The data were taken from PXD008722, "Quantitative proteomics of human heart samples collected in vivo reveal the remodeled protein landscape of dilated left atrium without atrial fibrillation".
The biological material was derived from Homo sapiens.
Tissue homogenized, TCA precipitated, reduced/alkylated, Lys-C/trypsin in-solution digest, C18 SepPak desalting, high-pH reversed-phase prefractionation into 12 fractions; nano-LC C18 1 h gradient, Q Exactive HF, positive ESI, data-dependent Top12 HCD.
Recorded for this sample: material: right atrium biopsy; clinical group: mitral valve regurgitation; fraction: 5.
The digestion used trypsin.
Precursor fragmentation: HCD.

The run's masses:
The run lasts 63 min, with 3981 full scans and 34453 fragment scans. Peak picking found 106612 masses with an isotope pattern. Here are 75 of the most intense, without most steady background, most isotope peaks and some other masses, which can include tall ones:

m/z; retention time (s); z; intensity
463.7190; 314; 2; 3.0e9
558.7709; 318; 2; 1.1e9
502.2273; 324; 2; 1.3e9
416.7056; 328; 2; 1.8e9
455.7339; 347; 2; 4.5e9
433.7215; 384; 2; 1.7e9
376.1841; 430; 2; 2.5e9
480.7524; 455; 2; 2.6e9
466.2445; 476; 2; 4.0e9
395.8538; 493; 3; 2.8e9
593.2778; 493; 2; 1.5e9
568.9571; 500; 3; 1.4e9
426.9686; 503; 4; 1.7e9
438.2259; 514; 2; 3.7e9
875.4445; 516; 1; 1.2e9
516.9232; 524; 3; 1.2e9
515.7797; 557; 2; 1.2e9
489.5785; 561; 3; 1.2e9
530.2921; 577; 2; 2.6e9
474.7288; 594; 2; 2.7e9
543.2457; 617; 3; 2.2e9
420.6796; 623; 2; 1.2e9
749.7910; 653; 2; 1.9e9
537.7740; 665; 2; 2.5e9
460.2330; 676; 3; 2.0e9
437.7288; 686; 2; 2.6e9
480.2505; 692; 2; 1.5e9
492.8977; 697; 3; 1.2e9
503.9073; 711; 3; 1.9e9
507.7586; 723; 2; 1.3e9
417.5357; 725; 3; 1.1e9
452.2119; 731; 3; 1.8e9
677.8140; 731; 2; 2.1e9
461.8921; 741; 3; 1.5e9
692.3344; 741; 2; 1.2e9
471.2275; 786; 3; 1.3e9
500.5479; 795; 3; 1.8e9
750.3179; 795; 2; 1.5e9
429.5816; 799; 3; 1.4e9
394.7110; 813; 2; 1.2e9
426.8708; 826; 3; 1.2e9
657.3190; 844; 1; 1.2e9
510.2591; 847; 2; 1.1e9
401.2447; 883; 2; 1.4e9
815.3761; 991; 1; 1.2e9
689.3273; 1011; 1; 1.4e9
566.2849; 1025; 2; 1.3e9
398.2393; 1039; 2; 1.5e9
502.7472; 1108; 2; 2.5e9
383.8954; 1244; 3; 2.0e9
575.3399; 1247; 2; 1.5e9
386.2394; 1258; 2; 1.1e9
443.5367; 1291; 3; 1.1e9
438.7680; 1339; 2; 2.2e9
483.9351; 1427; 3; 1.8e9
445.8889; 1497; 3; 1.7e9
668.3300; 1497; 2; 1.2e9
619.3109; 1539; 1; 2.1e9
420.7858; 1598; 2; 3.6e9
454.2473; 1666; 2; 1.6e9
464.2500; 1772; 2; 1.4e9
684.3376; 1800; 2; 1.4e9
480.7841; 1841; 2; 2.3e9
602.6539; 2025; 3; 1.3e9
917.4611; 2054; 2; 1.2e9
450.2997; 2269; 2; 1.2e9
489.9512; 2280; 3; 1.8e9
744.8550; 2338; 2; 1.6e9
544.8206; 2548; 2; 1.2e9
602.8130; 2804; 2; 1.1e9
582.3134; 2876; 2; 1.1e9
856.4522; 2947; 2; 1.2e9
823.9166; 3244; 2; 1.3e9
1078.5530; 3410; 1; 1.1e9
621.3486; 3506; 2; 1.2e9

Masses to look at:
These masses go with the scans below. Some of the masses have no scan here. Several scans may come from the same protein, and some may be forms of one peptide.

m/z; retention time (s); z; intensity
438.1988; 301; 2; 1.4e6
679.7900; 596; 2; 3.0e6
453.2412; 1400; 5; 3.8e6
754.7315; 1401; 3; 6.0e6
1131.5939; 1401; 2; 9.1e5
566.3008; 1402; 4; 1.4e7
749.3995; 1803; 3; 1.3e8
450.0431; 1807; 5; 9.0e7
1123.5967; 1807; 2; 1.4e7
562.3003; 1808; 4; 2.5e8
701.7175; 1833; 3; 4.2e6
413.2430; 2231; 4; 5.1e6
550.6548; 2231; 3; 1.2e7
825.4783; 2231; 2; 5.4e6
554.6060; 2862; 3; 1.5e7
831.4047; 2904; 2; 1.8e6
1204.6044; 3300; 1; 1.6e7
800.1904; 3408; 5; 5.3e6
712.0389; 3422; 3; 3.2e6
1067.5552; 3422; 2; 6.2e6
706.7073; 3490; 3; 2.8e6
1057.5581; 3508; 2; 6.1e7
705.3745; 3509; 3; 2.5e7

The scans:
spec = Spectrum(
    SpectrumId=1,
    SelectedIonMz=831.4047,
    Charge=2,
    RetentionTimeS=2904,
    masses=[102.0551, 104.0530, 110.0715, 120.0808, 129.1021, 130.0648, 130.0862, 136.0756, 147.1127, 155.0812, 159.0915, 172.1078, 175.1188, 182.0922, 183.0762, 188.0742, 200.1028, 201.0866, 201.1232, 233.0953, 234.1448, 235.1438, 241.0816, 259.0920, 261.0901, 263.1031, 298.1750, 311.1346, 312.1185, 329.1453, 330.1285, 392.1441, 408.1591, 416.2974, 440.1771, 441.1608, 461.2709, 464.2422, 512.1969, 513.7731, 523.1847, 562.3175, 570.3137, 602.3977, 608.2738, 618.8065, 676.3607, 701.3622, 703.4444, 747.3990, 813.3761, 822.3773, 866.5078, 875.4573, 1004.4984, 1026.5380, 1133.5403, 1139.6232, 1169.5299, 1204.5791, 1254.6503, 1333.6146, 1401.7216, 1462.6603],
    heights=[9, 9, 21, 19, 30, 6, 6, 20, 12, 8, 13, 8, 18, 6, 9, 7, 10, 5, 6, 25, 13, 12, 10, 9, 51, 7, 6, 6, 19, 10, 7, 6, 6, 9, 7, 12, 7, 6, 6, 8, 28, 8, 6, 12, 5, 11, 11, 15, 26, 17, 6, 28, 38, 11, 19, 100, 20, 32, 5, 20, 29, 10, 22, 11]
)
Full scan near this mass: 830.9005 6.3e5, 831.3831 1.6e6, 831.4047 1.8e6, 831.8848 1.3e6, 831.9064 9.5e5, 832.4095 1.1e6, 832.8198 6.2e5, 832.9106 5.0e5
Assignment: MEFDIC[Carbamidomethyl]YTSVLKR
Confidence in the match: 99%
Other contenders: n/a
Fragment matches:
immonium E	102.0551
immonium M	104.0530
immonium F	120.0808
immonium Y	136.0756
y1	175.1188
a2	233.0953
b2	261.0901
internal-FD	263.1031
internal-EFD	392.1441
b3	408.1591
y3	416.2974
y8 2+	513.7731
b4	523.1847
y9 2+	570.3137
y5	602.3977
y11 2+	701.3622
y6	703.4444
y7	866.5078
y8	1026.5380
y9	1139.6232
y10	1254.6503
y11	1401.7216
Likely interfering peptide: QAEEAEEQANTNLSK, 2+, precursor 831.38. Ions: y1 147.1127, b2 200.1028, y2 234.1448, b3 329.1453, y4 461.2709, y5 562.3175, y6 676.3607, y7 747.3990, y8 875.4573, y9 1004.4984, y10 1133.5403, y11 1204.5791, y12 1333.6146, y13 1462.6603

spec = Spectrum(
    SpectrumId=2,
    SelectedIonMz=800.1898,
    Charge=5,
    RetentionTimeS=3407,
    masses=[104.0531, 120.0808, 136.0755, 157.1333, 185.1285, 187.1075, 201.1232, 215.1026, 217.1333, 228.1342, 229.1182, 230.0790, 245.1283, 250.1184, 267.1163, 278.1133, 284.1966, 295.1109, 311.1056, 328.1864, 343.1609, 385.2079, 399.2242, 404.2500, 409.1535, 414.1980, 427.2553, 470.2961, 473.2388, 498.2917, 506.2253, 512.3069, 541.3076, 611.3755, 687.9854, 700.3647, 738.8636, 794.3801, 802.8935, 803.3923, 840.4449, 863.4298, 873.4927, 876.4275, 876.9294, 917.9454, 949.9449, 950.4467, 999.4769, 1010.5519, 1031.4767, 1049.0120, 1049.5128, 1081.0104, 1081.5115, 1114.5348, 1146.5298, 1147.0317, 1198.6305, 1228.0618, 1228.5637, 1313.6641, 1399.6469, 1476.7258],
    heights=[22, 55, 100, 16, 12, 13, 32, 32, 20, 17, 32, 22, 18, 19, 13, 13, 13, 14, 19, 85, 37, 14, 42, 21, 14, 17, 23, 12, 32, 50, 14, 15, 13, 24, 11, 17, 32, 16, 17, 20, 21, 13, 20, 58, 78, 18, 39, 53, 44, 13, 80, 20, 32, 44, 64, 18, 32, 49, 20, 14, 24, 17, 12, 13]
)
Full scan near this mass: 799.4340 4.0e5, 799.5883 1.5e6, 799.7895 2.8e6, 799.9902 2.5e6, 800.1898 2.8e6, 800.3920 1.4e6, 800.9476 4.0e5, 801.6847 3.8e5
Assignment: not identified

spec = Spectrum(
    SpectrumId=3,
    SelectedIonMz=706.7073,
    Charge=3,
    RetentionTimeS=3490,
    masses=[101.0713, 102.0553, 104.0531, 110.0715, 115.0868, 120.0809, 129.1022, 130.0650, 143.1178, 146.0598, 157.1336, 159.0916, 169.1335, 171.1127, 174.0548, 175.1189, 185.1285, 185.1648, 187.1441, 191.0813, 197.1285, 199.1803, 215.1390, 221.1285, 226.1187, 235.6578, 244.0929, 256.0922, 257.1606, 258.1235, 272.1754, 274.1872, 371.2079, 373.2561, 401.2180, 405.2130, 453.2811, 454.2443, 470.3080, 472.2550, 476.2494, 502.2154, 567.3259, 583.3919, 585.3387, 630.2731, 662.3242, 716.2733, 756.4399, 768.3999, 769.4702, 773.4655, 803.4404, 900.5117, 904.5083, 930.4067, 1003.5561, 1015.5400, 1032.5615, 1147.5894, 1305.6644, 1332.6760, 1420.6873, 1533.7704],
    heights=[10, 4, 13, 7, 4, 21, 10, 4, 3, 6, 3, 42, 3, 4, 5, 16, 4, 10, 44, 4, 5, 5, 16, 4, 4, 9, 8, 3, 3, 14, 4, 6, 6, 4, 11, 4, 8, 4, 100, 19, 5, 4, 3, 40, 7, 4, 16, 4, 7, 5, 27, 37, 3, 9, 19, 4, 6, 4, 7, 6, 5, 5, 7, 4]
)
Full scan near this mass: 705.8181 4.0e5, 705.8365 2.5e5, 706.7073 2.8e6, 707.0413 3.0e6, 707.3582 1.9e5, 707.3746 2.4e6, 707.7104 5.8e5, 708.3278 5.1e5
Assignment: TLWAILDGTDQMW[Trp->Kynurenin]LPVVR
Confidence in the match: 90%
Other contenders: n/a
Fragment matches:
immonium Q	101.0713
immonium M	104.0531
internal-AI-CO	157.1336
immonium W	159.0916
y1	175.1189
internal-AI	185.1285
a2	187.1441
b2-H2O	197.1285
b2	215.1390
y4 2+	235.6578
internal-DQ	244.0929
y2-NH3	257.1606
internal-WA	258.1235
y2	274.1872
internal-LWA	371.2079
y3	373.2561
b3	401.2180
y4-NH3	453.2811
b4-H2O	454.2443
y4	470.3080
b4	472.2550
b5-H2O	567.3259
y5	583.3919
b5	585.3387
y6-NH3	756.4399
y6	773.4655
y7	904.5083
y8-NH3	1015.5400
y8	1032.5615
y9	1147.5894
y11	1305.6644
y12	1420.6873
y13	1533.7704

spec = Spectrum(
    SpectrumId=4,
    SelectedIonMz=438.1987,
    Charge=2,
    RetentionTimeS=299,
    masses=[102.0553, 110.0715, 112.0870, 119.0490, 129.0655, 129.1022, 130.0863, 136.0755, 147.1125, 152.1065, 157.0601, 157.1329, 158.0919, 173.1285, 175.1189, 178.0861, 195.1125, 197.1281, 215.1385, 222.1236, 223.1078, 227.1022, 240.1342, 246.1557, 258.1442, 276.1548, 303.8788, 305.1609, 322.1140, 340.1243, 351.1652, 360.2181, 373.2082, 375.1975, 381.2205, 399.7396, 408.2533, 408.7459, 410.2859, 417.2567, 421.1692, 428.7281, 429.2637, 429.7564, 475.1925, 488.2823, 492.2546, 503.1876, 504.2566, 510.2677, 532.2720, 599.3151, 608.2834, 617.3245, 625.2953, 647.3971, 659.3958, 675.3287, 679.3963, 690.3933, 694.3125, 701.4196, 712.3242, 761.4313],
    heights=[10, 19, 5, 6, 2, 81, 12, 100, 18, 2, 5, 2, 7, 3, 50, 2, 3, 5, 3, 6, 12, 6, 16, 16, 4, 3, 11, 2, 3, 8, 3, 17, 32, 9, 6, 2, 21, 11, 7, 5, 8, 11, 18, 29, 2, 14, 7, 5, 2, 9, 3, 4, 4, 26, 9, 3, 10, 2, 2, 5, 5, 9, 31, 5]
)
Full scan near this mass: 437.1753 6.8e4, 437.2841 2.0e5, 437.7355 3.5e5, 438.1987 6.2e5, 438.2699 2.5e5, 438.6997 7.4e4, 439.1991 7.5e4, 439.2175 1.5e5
Assignment: YSDHPEK
Confidence in the match: 99%
Other contenders: n/a
Fragment matches:
immonium E	102.0553
immonium H	110.0715
y1-H2O	129.1022
y1-NH3	130.0863
immonium Y	136.0755
y1	147.1125
a2	223.1078
y2-H2O	258.1442
y2	276.1548
internal-SDH-H2O	322.1140
internal-SDH	340.1243
y3	373.2082
a4	475.1925
y4-H2O	492.2546
b4	503.1876
y4	510.2677
y5	625.2953
y6-H2O	694.3125
y6	712.3242

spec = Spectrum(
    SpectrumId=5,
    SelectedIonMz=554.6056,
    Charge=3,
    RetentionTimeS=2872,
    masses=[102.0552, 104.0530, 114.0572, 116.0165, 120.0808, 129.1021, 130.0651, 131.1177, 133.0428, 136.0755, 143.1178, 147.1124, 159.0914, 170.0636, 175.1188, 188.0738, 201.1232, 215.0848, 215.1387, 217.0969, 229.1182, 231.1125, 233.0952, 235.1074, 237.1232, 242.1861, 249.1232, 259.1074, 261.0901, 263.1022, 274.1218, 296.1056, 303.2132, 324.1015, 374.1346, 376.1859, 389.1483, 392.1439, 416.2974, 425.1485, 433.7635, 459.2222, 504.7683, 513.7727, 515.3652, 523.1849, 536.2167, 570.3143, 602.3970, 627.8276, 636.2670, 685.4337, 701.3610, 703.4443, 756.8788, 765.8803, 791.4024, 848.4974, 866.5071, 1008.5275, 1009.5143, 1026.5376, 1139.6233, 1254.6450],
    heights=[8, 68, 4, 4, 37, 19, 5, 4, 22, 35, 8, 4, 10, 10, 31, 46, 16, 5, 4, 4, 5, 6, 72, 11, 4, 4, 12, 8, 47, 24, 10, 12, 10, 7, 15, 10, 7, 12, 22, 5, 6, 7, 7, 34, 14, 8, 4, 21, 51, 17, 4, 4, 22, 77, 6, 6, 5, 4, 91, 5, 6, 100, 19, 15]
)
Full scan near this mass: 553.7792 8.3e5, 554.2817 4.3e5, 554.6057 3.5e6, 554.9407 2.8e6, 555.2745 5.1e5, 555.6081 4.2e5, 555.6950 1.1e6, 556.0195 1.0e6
The same neutral mass as scan 1, at another charge. The peaks in common include scan 1's y6, y7, y8, y8 2+, y9, y9 2+, y10 and y11 2+.
Assignment: MEFDIC[Carbamidomethyl]YTSVLKR
Confidence in the match: 99%
Other contenders: n/a
Fragment matches:
immonium E	102.0552
immonium M	104.0530
immonium F	120.0808
immonium C(cam)	133.0428
immonium Y	136.0755
y1	175.1188
internal-DI-CO	201.1232
internal-DI	229.1182
a2	233.0952
internal-FD-CO	235.1074
internal-LK	242.1861
b2	261.0901
internal-FD	263.1022
internal-IC[Carbamidomethyl]	274.1218
internal-C[Carbamidomethyl]Y-CO	296.1056
y2	303.2132
internal-C[Carbamidomethyl]Y	324.1015
internal-EFD-H2O	374.1346
internal-FDI	376.1859
internal-DIC[Carbamidomethyl]	389.1483
internal-EFD	392.1439
y3	416.2974
internal-C[Carbamidomethyl]YT	425.1485
y8-H2O 2+	504.7683
y8 2+	513.7727
y4	515.3652
b4	523.1849
internal-FDIC[Carbamidomethyl]	536.2167
y9 2+	570.3143
y5	602.3970
y10 2+	627.8276
b5	636.2670
y6-H2O	685.4337
y11 2+	701.3610
y6	703.4443
y12-H2O 2+	756.8788
y12 2+	765.8803
y7-H2O	848.4974
y7	866.5071
y8-H2O	1008.5275
y8-NH3	1009.5143
y8	1026.5376
y9	1139.6233
y10	1254.6450

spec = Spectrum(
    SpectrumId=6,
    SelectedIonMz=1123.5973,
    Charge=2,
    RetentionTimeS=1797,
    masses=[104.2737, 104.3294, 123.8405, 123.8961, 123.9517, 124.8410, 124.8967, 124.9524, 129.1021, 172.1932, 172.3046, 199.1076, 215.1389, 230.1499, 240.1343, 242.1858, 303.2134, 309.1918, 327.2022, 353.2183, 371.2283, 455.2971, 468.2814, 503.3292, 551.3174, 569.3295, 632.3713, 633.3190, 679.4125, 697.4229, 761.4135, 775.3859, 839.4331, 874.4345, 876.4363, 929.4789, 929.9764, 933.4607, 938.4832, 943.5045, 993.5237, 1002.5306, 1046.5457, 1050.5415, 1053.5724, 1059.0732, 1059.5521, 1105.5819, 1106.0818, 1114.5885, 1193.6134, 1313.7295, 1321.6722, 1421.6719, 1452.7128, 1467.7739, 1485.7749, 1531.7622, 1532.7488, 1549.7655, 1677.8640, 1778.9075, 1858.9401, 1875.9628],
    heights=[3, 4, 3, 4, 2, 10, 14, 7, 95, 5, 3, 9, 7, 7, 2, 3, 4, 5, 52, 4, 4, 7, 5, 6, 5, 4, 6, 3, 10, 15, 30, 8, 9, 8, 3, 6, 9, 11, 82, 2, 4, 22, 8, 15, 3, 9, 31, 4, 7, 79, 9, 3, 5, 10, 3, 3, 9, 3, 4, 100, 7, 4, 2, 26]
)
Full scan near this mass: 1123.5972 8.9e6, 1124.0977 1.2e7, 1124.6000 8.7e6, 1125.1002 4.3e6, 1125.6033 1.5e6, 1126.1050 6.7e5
Assignment: ELKPTKPMQFLGDEETVRK
Confidence in the match: 99%
Other contenders: n/a
Fragment matches:
y1-H2O	129.1021
internal-PT	199.1076
a2	215.1389
internal-TK	230.1499
internal-LK	242.1858
y2	303.2134
internal-KPT-H2O	309.1918
internal-KPT	327.2022
b3-H2O	353.2183
b3	371.2283
internal-KPTK	455.2971
b4	468.2814
y4	503.3292
b5-H2O	551.3174
b5	569.3295
y5	632.3713
b6-H2O	679.4125
b6	697.4229
y6	761.4135
y13 2+	775.3859
y14 2+	839.4331
y7	876.4363
y16-H2O 2+	929.4789
y16-NH3 2+	929.9764
y8	933.4607
y16 2+	938.4832
y17-H2O 2+	993.5237
y17 2+	1002.5306
y9	1046.5457
b18 2+	1050.5415
b9	1053.5724
y18 2+	1059.0732
parent-H2O 2+	1114.5885
y10	1193.6134
b11	1313.7295
y11	1321.6722
y12	1452.7128
b13-H2O	1467.7739
b13	1485.7749
y13-H2O	1531.7622
y13-NH3	1532.7488
y13	1549.7655
y14	1677.8640
y15	1778.9075
y16-NH3	1858.9401
y16	1875.9628

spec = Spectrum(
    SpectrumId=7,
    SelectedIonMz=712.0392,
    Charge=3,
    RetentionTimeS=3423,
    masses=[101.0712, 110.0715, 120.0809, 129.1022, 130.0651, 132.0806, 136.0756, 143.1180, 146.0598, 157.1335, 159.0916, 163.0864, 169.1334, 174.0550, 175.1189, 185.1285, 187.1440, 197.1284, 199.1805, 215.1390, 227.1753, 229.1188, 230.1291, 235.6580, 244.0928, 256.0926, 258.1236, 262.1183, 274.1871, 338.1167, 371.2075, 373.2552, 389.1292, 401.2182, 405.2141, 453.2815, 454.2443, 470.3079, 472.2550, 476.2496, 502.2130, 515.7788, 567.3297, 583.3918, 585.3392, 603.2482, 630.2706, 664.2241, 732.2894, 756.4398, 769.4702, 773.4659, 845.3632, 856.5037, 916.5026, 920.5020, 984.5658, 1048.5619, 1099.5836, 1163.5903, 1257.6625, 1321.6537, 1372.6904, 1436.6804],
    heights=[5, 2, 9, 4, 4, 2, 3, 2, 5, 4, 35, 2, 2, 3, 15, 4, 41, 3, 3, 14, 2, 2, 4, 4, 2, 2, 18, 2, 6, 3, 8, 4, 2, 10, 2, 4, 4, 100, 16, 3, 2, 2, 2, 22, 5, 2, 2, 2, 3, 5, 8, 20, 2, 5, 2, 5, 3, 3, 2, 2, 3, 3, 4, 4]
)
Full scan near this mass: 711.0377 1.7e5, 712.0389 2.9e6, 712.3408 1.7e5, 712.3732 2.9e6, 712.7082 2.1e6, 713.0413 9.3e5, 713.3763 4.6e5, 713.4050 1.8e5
Compared with scan 3, this peptide measures about 16.00 Da heavier. Shared peaks include that scan's b5, y1, y2, y3, y4, y4 2+, y5 and y6. Shifted by that mass: that scan's y7 to 920.5020, y8 to 1048.5619, y9 to 1163.5903, y11 to 1321.6537, y12 to 1436.6804.
Assignment: TLWAILDGTDQM[Oxidation]W[Trp->Kynurenin]LPVVR
Confidence in the match: 90%
Other contenders: n/a
Fragment matches:
immonium Q	101.0712
internal-AI-CO	157.1335
immonium W	159.0916
y1	175.1189
internal-AI	185.1285
a2	187.1440
b2-H2O	197.1284
internal-IL-CO	199.1805
b2	215.1390
internal-IL	227.1753
internal-LD	229.1188
internal-WA-CO	230.1291
y4 2+	235.6580
internal-DQ	244.0928
internal-WA	258.1236
y2	274.1871
internal-M[Oxidation]W[Trp->Kynurenin]	338.1167
internal-LWA	371.2075
y3	373.2552
internal-DGTD	389.1292
b3	401.2182
y4-NH3	453.2815
b4-H2O	454.2443
y4	470.3079
b4	472.2550
b5-H2O	567.3297
y5	583.3918
b5	585.3392
y6-NH3	756.4398
y6	773.4659
y7-CH4SO	856.5037
y7	920.5020
y8-CH4SO	984.5658
y8	1048.5619
y9-CH4SO	1099.5836
y9	1163.5903
y11-CH4SO	1257.6625
y11	1321.6537
y12-CH4SO	1372.6904
y12	1436.6804

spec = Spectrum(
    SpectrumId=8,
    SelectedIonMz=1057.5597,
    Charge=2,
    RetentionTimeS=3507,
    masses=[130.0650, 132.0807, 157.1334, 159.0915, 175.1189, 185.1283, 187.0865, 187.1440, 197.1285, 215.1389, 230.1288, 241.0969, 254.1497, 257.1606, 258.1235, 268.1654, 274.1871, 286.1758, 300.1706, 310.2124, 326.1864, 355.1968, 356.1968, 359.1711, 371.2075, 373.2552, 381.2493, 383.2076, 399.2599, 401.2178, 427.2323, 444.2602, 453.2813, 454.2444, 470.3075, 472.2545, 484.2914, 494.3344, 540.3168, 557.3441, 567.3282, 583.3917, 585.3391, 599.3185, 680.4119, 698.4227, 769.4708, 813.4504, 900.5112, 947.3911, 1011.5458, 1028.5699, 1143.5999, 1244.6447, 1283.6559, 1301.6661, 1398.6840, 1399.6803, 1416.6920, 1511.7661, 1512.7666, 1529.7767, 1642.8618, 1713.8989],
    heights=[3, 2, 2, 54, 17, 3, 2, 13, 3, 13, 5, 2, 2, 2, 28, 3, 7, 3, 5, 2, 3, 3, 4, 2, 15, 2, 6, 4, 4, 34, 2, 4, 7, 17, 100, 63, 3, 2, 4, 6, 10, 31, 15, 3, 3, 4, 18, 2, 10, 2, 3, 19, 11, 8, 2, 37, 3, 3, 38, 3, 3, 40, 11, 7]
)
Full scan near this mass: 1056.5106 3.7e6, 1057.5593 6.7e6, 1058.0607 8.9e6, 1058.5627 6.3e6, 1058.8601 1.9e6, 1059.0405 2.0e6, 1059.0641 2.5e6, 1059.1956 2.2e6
Against scan 3, this peptide measures about 4.00 Da lighter. The peaks in common include scan 3's b3, b4, b5, y1, y2, y3, y4 and y5. Shifted by that mass: scan 3's y6 to 769.4708, y7 to 900.5112, y8 to 1028.5699, y9 to 1143.5999, y11 to 1301.6661.
Assignment: TLWAILDGTDQMWLPVVR
Confidence in the match: 99%
Other contenders: n/a
Fragment matches:
internal-AI-CO	157.1334
immonium W	159.0915
y1	175.1189
internal-AI	185.1283
a2	187.1440
b2-H2O	197.1285
b2	215.1389
internal-WA-CO	230.1288
y2-NH3	257.1606
internal-WA	258.1235
y2	274.1871
internal-LW	300.1706
internal-LPV	310.2124
internal-LWA	371.2075
y3	373.2552
b3-H2O	383.2076
b3	401.2178
a4	444.2602
y4-NH3	453.2813
b4-H2O	454.2444
y4	470.3075
b4	472.2545
internal-LWAI	484.2914
a5	557.3441
b5-H2O	567.3282
y5	583.3917
b5	585.3391
b6-H2O	680.4119
b6	698.4227
y6	769.4708
b7	813.4504
y7	900.5112
y8-NH3	1011.5458
y8	1028.5699
y9	1143.5999
y10	1244.6447
y11-H2O	1283.6559
y11	1301.6661
y12-H2O	1398.6840
y12-H2O M+1	1399.6803
y12	1416.6920
y13-H2O	1511.7661
y13-H2O M+1	1512.7666
y13	1529.7767
y14	1642.8618
y15	1713.8989

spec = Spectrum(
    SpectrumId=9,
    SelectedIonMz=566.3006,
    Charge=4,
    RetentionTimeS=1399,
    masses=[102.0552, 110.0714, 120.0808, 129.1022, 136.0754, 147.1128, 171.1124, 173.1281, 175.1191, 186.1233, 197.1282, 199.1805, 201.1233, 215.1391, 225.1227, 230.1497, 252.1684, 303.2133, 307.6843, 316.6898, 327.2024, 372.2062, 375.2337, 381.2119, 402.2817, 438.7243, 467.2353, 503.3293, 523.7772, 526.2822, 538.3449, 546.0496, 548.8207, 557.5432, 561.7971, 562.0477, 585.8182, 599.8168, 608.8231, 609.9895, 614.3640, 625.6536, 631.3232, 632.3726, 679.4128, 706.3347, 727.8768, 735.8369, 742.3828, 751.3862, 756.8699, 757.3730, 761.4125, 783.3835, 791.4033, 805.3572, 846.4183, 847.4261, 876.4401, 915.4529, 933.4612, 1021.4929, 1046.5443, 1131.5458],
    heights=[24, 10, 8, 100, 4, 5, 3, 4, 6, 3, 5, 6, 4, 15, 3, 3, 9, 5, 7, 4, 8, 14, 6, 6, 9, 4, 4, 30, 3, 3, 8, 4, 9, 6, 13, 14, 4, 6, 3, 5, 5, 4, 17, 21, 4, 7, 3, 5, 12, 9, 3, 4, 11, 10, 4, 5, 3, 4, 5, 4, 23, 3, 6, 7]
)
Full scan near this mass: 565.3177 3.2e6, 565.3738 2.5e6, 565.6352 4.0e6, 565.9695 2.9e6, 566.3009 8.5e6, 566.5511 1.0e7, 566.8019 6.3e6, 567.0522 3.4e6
Compared with scan 6, the neutral mass is about 15.99 Da heavier. Shared peaks include scan 6's y2, y4, y5, y6, y7, y8 and y9. Moved by the same mass, divided by the ion's charge: that scan's y13 2+ to 783.3835, y14 2+ to 847.4261.
Assignment: ELKPTKPM[Oxidation]QFLGDEETVRK
Confidence in the match: 99%
Other contenders: n/a
Fragment matches:
a1	102.0552
immonium F	120.0808
y1-H2O	129.1022
y1	147.1128
internal-LG	171.1124
internal-TV-CO	173.1281
internal-TV	201.1233
a2	215.1391
b2-H2O	225.1227
internal-TK	230.1497
y4 2+	252.1684
y2	303.2133
y5-H2O 2+	307.6843
y5 2+	316.6898
internal-KPT	327.2024
y6-H2O 2+	372.2062
y6 2+	381.2119
y3	402.2817
y7 2+	438.7243
y8 2+	467.2353
y4	503.3293
y9 2+	523.7772
b9-H2O 2+	526.2822
parent-H2O 4+	561.7971
parent-NH3 4+	562.0477
b10-H2O 2+	599.8168
b10 2+	608.8231
y5-H2O	614.3640
y16 3+	631.3232
y5	632.3726
b6-H2O	679.4128
b13-H2O 2+	742.3828
b13 2+	751.3862
y6	761.4125
y13 2+	783.3835
y14 2+	847.4261
y7	876.4401
y8-H2O	915.4529
y8	933.4612
y9	1046.5443

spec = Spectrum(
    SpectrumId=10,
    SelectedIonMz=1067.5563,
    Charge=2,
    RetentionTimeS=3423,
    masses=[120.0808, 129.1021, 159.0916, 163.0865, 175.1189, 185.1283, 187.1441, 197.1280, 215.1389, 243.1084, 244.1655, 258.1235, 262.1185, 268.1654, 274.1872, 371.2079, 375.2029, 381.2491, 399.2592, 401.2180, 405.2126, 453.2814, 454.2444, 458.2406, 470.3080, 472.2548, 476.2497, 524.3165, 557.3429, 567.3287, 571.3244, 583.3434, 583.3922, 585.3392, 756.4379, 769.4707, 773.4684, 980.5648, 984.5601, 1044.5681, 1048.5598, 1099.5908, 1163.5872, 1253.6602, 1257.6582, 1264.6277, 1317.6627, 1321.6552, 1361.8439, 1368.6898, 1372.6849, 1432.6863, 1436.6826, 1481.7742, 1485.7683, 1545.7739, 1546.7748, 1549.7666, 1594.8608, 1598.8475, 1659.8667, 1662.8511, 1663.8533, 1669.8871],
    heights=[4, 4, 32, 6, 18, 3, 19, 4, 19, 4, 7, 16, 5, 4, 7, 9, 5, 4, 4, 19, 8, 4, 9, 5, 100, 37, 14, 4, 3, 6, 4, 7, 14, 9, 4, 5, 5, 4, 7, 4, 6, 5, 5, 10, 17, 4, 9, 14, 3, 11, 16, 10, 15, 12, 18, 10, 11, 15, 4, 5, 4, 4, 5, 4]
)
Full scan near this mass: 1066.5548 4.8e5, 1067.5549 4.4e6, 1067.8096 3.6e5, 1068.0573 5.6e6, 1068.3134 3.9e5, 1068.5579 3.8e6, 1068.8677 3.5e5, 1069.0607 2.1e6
The same neutral mass as scan 7, at another charge and at about the same time. Recurring here: that scan's y2, y4, y5, y6, y8, y9, y11 and y12.
Assignment: TLWAILDGTDQM[Oxidation]W[Trp->Kynurenin]LPVVR
Confidence in the match: 90%
Other contenders: n/a
Fragment matches:
immonium W	159.0916
y1	175.1189
internal-AI	185.1283
a2	187.1441
b2-H2O	197.1280
b2	215.1389
internal-WA	258.1235
y2	274.1872
internal-LWA	371.2079
b3	401.2180
y4-NH3	453.2814
b4-H2O	454.2444
y4	470.3080
b4	472.2548
a5	557.3429
b5-H2O	567.3287
y5	583.3922
b5	585.3392
y6-NH3	756.4379
y6	773.4684
y8-CH4SO	984.5601
y8	1048.5598
y9-CH4SO	1099.5908
y9	1163.5872
y11-CH4SO	1257.6582
y10	1264.6277
y11	1321.6552
y12-CH4SO	1372.6849
y12	1436.6826
y13-CH4SO	1485.7683
y13	1549.7666
y14-CH4SO	1598.8475
y14	1662.8511
y14 M+1	1663.8533
y15-CH4SO	1669.8871

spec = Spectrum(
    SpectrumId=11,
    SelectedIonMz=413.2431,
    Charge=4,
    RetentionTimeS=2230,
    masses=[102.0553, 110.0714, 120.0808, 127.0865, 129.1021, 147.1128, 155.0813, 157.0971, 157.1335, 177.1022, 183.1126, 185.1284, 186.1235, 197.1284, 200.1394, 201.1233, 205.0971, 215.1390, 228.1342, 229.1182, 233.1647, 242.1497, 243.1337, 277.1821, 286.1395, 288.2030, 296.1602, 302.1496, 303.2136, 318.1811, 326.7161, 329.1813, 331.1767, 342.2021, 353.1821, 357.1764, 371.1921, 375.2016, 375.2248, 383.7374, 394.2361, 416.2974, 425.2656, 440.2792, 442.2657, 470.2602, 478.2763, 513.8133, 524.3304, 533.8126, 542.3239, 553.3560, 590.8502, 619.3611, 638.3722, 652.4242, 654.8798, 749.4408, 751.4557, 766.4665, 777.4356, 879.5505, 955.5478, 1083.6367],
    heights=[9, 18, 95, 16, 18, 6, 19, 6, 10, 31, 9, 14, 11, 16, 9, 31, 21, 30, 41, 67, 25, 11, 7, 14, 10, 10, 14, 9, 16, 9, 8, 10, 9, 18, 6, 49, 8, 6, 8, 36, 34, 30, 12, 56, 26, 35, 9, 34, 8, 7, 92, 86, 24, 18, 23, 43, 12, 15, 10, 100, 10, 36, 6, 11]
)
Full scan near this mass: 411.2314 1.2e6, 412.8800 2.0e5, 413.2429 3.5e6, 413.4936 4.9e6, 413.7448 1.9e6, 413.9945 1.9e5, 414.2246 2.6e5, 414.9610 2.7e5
Assignment: VEIAGPGFINVHLRK
Confidence in the match: 99%
Other contenders: n/a
Fragment matches:
immonium E	102.0553
immonium H	110.0714
immonium F	120.0808
internal-GP-CO	127.0865
y1-H2O	129.1021
y1	147.1128
internal-GP	155.0813
internal-IA-CO	157.1335
internal-GF-CO	177.1022
internal-IA	185.1284
y3-NH3 2+	200.1394
a2	201.1233
internal-GF	205.0971
internal-EI-CO	215.1390
internal-IN	228.1342
b2	229.1182
internal-IAG	242.1497
internal-EI	243.1337
y4 2+	277.1821
internal-PGF	302.1496
y2	303.2136
internal-GFI	318.1811
y5 2+	326.7161
b3	342.2021
internal-EIAG	371.1921
internal-FIN	375.2016
y6-NH3 2+	375.2248
y6 2+	383.7374
y10 3+	394.2361
y3	416.2974
y7 2+	440.2792
a5	442.2657
b5	470.2602
y8 2+	513.8133
y9-NH3 2+	533.8126
y9 2+	542.3239
y4	553.3560
y10 2+	590.8502
y11 2+	619.3611
y5	652.4242
y12 2+	654.8798
y6-NH3	749.4408
y6	766.4665
y7	879.5505
y9	1083.6367

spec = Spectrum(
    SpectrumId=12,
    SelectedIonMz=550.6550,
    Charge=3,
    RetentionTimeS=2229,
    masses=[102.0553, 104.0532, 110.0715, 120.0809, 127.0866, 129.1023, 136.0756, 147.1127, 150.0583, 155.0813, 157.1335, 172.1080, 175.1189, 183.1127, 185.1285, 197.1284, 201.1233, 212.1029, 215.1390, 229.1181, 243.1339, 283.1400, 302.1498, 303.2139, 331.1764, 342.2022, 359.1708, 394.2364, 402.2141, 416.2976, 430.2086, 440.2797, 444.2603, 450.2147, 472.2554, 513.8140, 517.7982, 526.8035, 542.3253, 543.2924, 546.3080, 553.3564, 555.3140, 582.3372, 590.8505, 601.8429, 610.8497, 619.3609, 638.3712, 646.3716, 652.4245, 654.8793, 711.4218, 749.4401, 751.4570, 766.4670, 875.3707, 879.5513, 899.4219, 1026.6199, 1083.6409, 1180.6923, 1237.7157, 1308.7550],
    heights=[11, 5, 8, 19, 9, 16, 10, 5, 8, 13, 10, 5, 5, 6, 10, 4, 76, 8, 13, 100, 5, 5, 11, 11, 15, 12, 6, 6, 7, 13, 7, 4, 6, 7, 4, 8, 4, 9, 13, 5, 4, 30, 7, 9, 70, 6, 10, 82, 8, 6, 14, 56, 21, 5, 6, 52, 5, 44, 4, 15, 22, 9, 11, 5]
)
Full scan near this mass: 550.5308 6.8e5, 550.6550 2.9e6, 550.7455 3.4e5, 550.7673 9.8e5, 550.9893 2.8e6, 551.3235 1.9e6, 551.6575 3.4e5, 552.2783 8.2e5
The same neutral mass as scan 11, in a different charge state and at about the same time. Shared peaks include that scan's y7, y7 2+, y8 2+, y9, y9 2+, y10 2+, y11 2+ and y12 2+.
Assignment: VEIAGPGFINVHLRK
Confidence in the match: 99%
Other contenders: n/a
Fragment matches:
immonium E	102.0553
immonium H	110.0715
immonium F	120.0809
internal-GP-CO	127.0866
y1-H2O	129.1023
y1	147.1127
internal-GP	155.0813
internal-IA-CO	157.1335
internal-IA	185.1285
a2	201.1233
internal-GPG	212.1029
internal-EI-CO	215.1390
b2	229.1181
internal-EI	243.1339
internal-AGPG	283.1400
internal-PGF	302.1498
y2	303.2139
b3	342.2022
internal-GPGF	359.1708
y3	416.2976
y7 2+	440.2797
y8 2+	513.8140
y9 2+	542.3253
y4	553.3564
y10-NH3 2+	582.3372
y10 2+	590.8505
y11-NH3 2+	610.8497
y11 2+	619.3609
y12-NH3 2+	646.3716
y5	652.4245
y12 2+	654.8793
y13 2+	711.4218
y6-NH3	749.4401
y6	766.4670
y7	879.5513
y8	1026.6199
y9	1083.6409
y10	1180.6923
y11	1237.7157
y12	1308.7550

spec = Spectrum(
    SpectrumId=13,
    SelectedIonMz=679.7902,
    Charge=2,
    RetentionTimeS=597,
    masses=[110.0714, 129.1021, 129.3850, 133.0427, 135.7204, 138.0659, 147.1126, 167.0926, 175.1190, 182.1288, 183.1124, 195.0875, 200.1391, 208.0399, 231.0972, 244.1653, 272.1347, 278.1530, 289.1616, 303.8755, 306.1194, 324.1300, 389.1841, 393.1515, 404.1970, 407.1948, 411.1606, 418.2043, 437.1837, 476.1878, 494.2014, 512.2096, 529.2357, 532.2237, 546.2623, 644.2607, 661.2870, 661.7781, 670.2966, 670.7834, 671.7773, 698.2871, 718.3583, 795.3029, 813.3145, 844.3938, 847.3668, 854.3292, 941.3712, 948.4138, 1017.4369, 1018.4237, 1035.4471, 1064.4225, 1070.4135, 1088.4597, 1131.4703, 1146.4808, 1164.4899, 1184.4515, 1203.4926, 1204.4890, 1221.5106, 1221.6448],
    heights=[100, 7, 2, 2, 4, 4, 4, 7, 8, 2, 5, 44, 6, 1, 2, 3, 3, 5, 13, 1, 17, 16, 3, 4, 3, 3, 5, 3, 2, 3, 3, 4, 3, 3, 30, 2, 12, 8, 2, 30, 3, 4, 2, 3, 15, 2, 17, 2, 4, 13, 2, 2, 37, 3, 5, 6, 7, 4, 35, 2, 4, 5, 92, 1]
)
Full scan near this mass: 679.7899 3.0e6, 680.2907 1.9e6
Assignment: HGESTWN[Deamidated]QENR
Confidence in the match: 99%
Other contenders: n/a
Fragment matches:
immonium H	110.0714
a2	167.0926
y1	175.1190
b2	195.0875
y2-NH3	272.1347
y2	289.1616
b3-H2O	306.1194
b3	324.1300
b4-H2O	393.1515
b4	411.1606
y3	418.2043
b5-H2O	494.2014
b5	512.2096
y4-NH3	529.2357
y4	546.2623
y5-NH3	644.2607
y5	661.2870
a6	670.2966
parent-H2O 2+	670.7834
b6	698.2871
b7-H2O	795.3029
b7	813.3145
y6	847.3668
b8	941.3712
y7	948.4138
y8-H2O	1017.4369
y8-NH3	1018.4237
y8	1035.4471
b9	1070.4135
y9-H2O	1146.4808
y9	1164.4899
b10	1184.4515
y10-H2O	1203.4926
y10-NH3	1204.4890
y10	1221.5106

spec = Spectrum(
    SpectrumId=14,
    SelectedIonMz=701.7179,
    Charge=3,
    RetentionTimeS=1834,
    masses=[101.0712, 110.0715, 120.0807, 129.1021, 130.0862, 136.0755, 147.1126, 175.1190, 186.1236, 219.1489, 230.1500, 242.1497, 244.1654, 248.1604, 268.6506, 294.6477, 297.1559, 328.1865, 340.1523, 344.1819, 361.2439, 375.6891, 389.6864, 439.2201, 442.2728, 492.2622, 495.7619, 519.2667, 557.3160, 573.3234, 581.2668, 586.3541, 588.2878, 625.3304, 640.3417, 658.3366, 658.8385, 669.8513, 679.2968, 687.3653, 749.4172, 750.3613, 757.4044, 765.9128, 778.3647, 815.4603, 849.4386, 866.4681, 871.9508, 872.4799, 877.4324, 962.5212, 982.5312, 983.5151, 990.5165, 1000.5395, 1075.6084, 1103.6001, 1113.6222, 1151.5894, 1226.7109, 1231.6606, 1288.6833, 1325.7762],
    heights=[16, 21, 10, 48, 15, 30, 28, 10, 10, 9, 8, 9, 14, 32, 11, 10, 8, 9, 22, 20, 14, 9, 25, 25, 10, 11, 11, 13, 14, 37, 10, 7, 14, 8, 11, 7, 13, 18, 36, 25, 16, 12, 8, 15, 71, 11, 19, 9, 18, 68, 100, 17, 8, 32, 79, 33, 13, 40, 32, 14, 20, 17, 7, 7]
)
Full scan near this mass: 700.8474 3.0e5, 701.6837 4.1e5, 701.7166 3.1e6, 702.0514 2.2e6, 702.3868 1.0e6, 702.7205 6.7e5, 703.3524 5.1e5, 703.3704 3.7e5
Assignment: RAYQC[Carbamidomethyl]VVLLQGKNPDITK
Confidence in the match: 99%
Other contenders: n/a
Fragment matches:
immonium Q	101.0712
y1-H2O	129.1021
y1-NH3	130.0862
immonium Y	136.0755
y1	147.1126
internal-GK	186.1236
y2-H2O	230.1500
internal-LQ	242.1497
y2	248.1604
b5 2+	340.1523
y3	361.2439
b6 2+	389.6864
b7 2+	439.2201
y9-NH3 2+	492.2622
b8 2+	495.7619
b4	519.2667
y10 2+	557.3160
y5	573.3234
b5	679.2968
y6	687.3653
b13-NH3 2+	757.4044
b13 2+	765.9128
b6	778.3647
y7	815.4603
a7	849.4386
b15 2+	871.9508
y8	872.4799
b7	877.4324
a8	962.5212
y9-H2O	982.5312
y9-NH3	983.5151
b8	990.5165
y9	1000.5395
a9	1075.6084
b9	1103.6001
y10	1113.6222
y11	1226.7109
b10	1231.6606
b11	1288.6833
y12	1325.7762

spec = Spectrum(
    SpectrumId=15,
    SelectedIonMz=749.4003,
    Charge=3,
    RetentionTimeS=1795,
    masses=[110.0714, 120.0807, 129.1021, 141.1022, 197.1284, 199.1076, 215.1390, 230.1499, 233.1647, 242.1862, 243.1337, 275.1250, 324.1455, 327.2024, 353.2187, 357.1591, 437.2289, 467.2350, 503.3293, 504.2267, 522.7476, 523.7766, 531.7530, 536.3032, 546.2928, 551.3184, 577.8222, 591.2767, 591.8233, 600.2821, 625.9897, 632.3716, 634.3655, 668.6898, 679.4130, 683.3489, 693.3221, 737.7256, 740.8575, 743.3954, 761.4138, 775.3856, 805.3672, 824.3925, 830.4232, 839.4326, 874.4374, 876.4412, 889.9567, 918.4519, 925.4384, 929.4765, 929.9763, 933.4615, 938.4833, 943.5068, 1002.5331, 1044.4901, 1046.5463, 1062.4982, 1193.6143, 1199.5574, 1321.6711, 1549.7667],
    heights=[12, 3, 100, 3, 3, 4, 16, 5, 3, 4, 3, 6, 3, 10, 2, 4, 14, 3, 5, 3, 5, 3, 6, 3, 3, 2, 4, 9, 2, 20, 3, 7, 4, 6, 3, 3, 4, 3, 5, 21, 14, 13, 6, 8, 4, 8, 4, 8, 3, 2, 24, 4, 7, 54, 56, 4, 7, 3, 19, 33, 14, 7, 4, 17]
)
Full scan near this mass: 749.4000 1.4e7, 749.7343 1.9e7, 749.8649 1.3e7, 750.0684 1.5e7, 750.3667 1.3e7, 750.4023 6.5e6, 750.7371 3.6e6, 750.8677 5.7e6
Same neutral mass as scan 6, in a different charge state and at about the same time. Recurring here: scan 6's y9, y10, y11, y13, y13 2+, y14 2+, y16 2+ and y17 2+.
Assignment: ELKPTKPMQFLGDEETVRK
Confidence in the match: 99%
Other contenders: n/a
Fragment matches:
immonium F	120.0807
y1-H2O	129.1021
internal-PT	199.1076
a2	215.1390
internal-TK	230.1499
internal-LK	242.1862
b2	243.1337
internal-KPT	327.2024
b3-H2O	353.2187
internal-PMQ	357.1591
y8 2+	467.2350
y4	503.3293
internal-PMQF	504.2267
y9 2+	523.7766
b5-H2O	551.3184
b10-H2O 2+	591.8233
y16 3+	625.9897
y5	632.3716
y17 3+	668.6898
b6-H2O	679.4130
internal-PTKPMQ	683.3489
b13 2+	743.3954
y6	761.4138
y13 2+	775.3856
y14-H2O 2+	830.4232
y14 2+	839.4326
y7	876.4412
y15 2+	889.9567
y16-H2O 2+	929.4765
y16-NH3 2+	929.9763
y8	933.4615
y16 2+	938.4833
y17 2+	1002.5331
y9	1046.5463
y10	1193.6143
y11	1321.6711
y13	1549.7667

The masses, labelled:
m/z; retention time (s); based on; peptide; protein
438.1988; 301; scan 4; YSDHPEK; CP
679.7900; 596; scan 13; HGESTWN[Deamidated]QENR; PGAM2
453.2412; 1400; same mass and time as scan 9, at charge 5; ELKPTKPM[Oxidation]QFLGDEETVRK; PGAM2
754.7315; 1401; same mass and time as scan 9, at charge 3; ELKPTKPM[Oxidation]QFLGDEETVRK; PGAM2
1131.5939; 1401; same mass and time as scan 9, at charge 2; ELKPTKPM[Oxidation]QFLGDEETVRK; PGAM2
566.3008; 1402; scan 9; ELKPTKPM[Oxidation]QFLGDEETVRK; PGAM2
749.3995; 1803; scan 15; ELKPTKPMQFLGDEETVRK; PGAM2
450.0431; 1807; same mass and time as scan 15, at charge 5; ELKPTKPMQFLGDEETVRK; PGAM2
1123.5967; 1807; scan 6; ELKPTKPMQFLGDEETVRK; PGAM2
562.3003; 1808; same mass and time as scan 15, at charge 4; ELKPTKPMQFLGDEETVRK; PGAM2
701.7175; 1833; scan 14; RAYQC[Carbamidomethyl]VVLLQGKNPDITK; RARS1
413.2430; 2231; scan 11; VEIAGPGFINVHLRK; RARS1
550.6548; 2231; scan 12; VEIAGPGFINVHLRK; RARS1
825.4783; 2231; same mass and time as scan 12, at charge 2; VEIAGPGFINVHLRK; RARS1
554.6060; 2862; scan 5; MEFDIC[Carbamidomethyl]YTSVLKR; PGAM2
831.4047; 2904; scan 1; MEFDIC[Carbamidomethyl]YTSVLKR; PGAM2
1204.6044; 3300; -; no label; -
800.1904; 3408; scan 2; no label; -
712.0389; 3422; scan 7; TLWAILDGTDQM[Oxidation]W[Trp->Kynurenin]LPVVR; PGAM2
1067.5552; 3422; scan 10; TLWAILDGTDQM[Oxidation]W[Trp->Kynurenin]LPVVR; PGAM2
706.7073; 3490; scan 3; TLWAILDGTDQMW[Trp->Kynurenin]LPVVR; PGAM2
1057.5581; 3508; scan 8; TLWAILDGTDQMWLPVVR; PGAM2
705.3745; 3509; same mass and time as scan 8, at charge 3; TLWAILDGTDQMWLPVVR; PGAM2

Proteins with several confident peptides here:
- Scans 1, 3, 5, 6, 7, 8, 9, 10, 13 and 15: 4 peptides of Phosphoglycerate mutase 2 (PGAM2, P15259). These scans cover residues 11-21, 50-62, 66-83 and 223-241 of its 253 residues.
- Scans 11, 12 and 14: 2 peptides of Arginine--tRNA ligase, cytoplasmic (RARS1, P54136). These scans cover residues 154-168 and 289-306 of its 660 residues.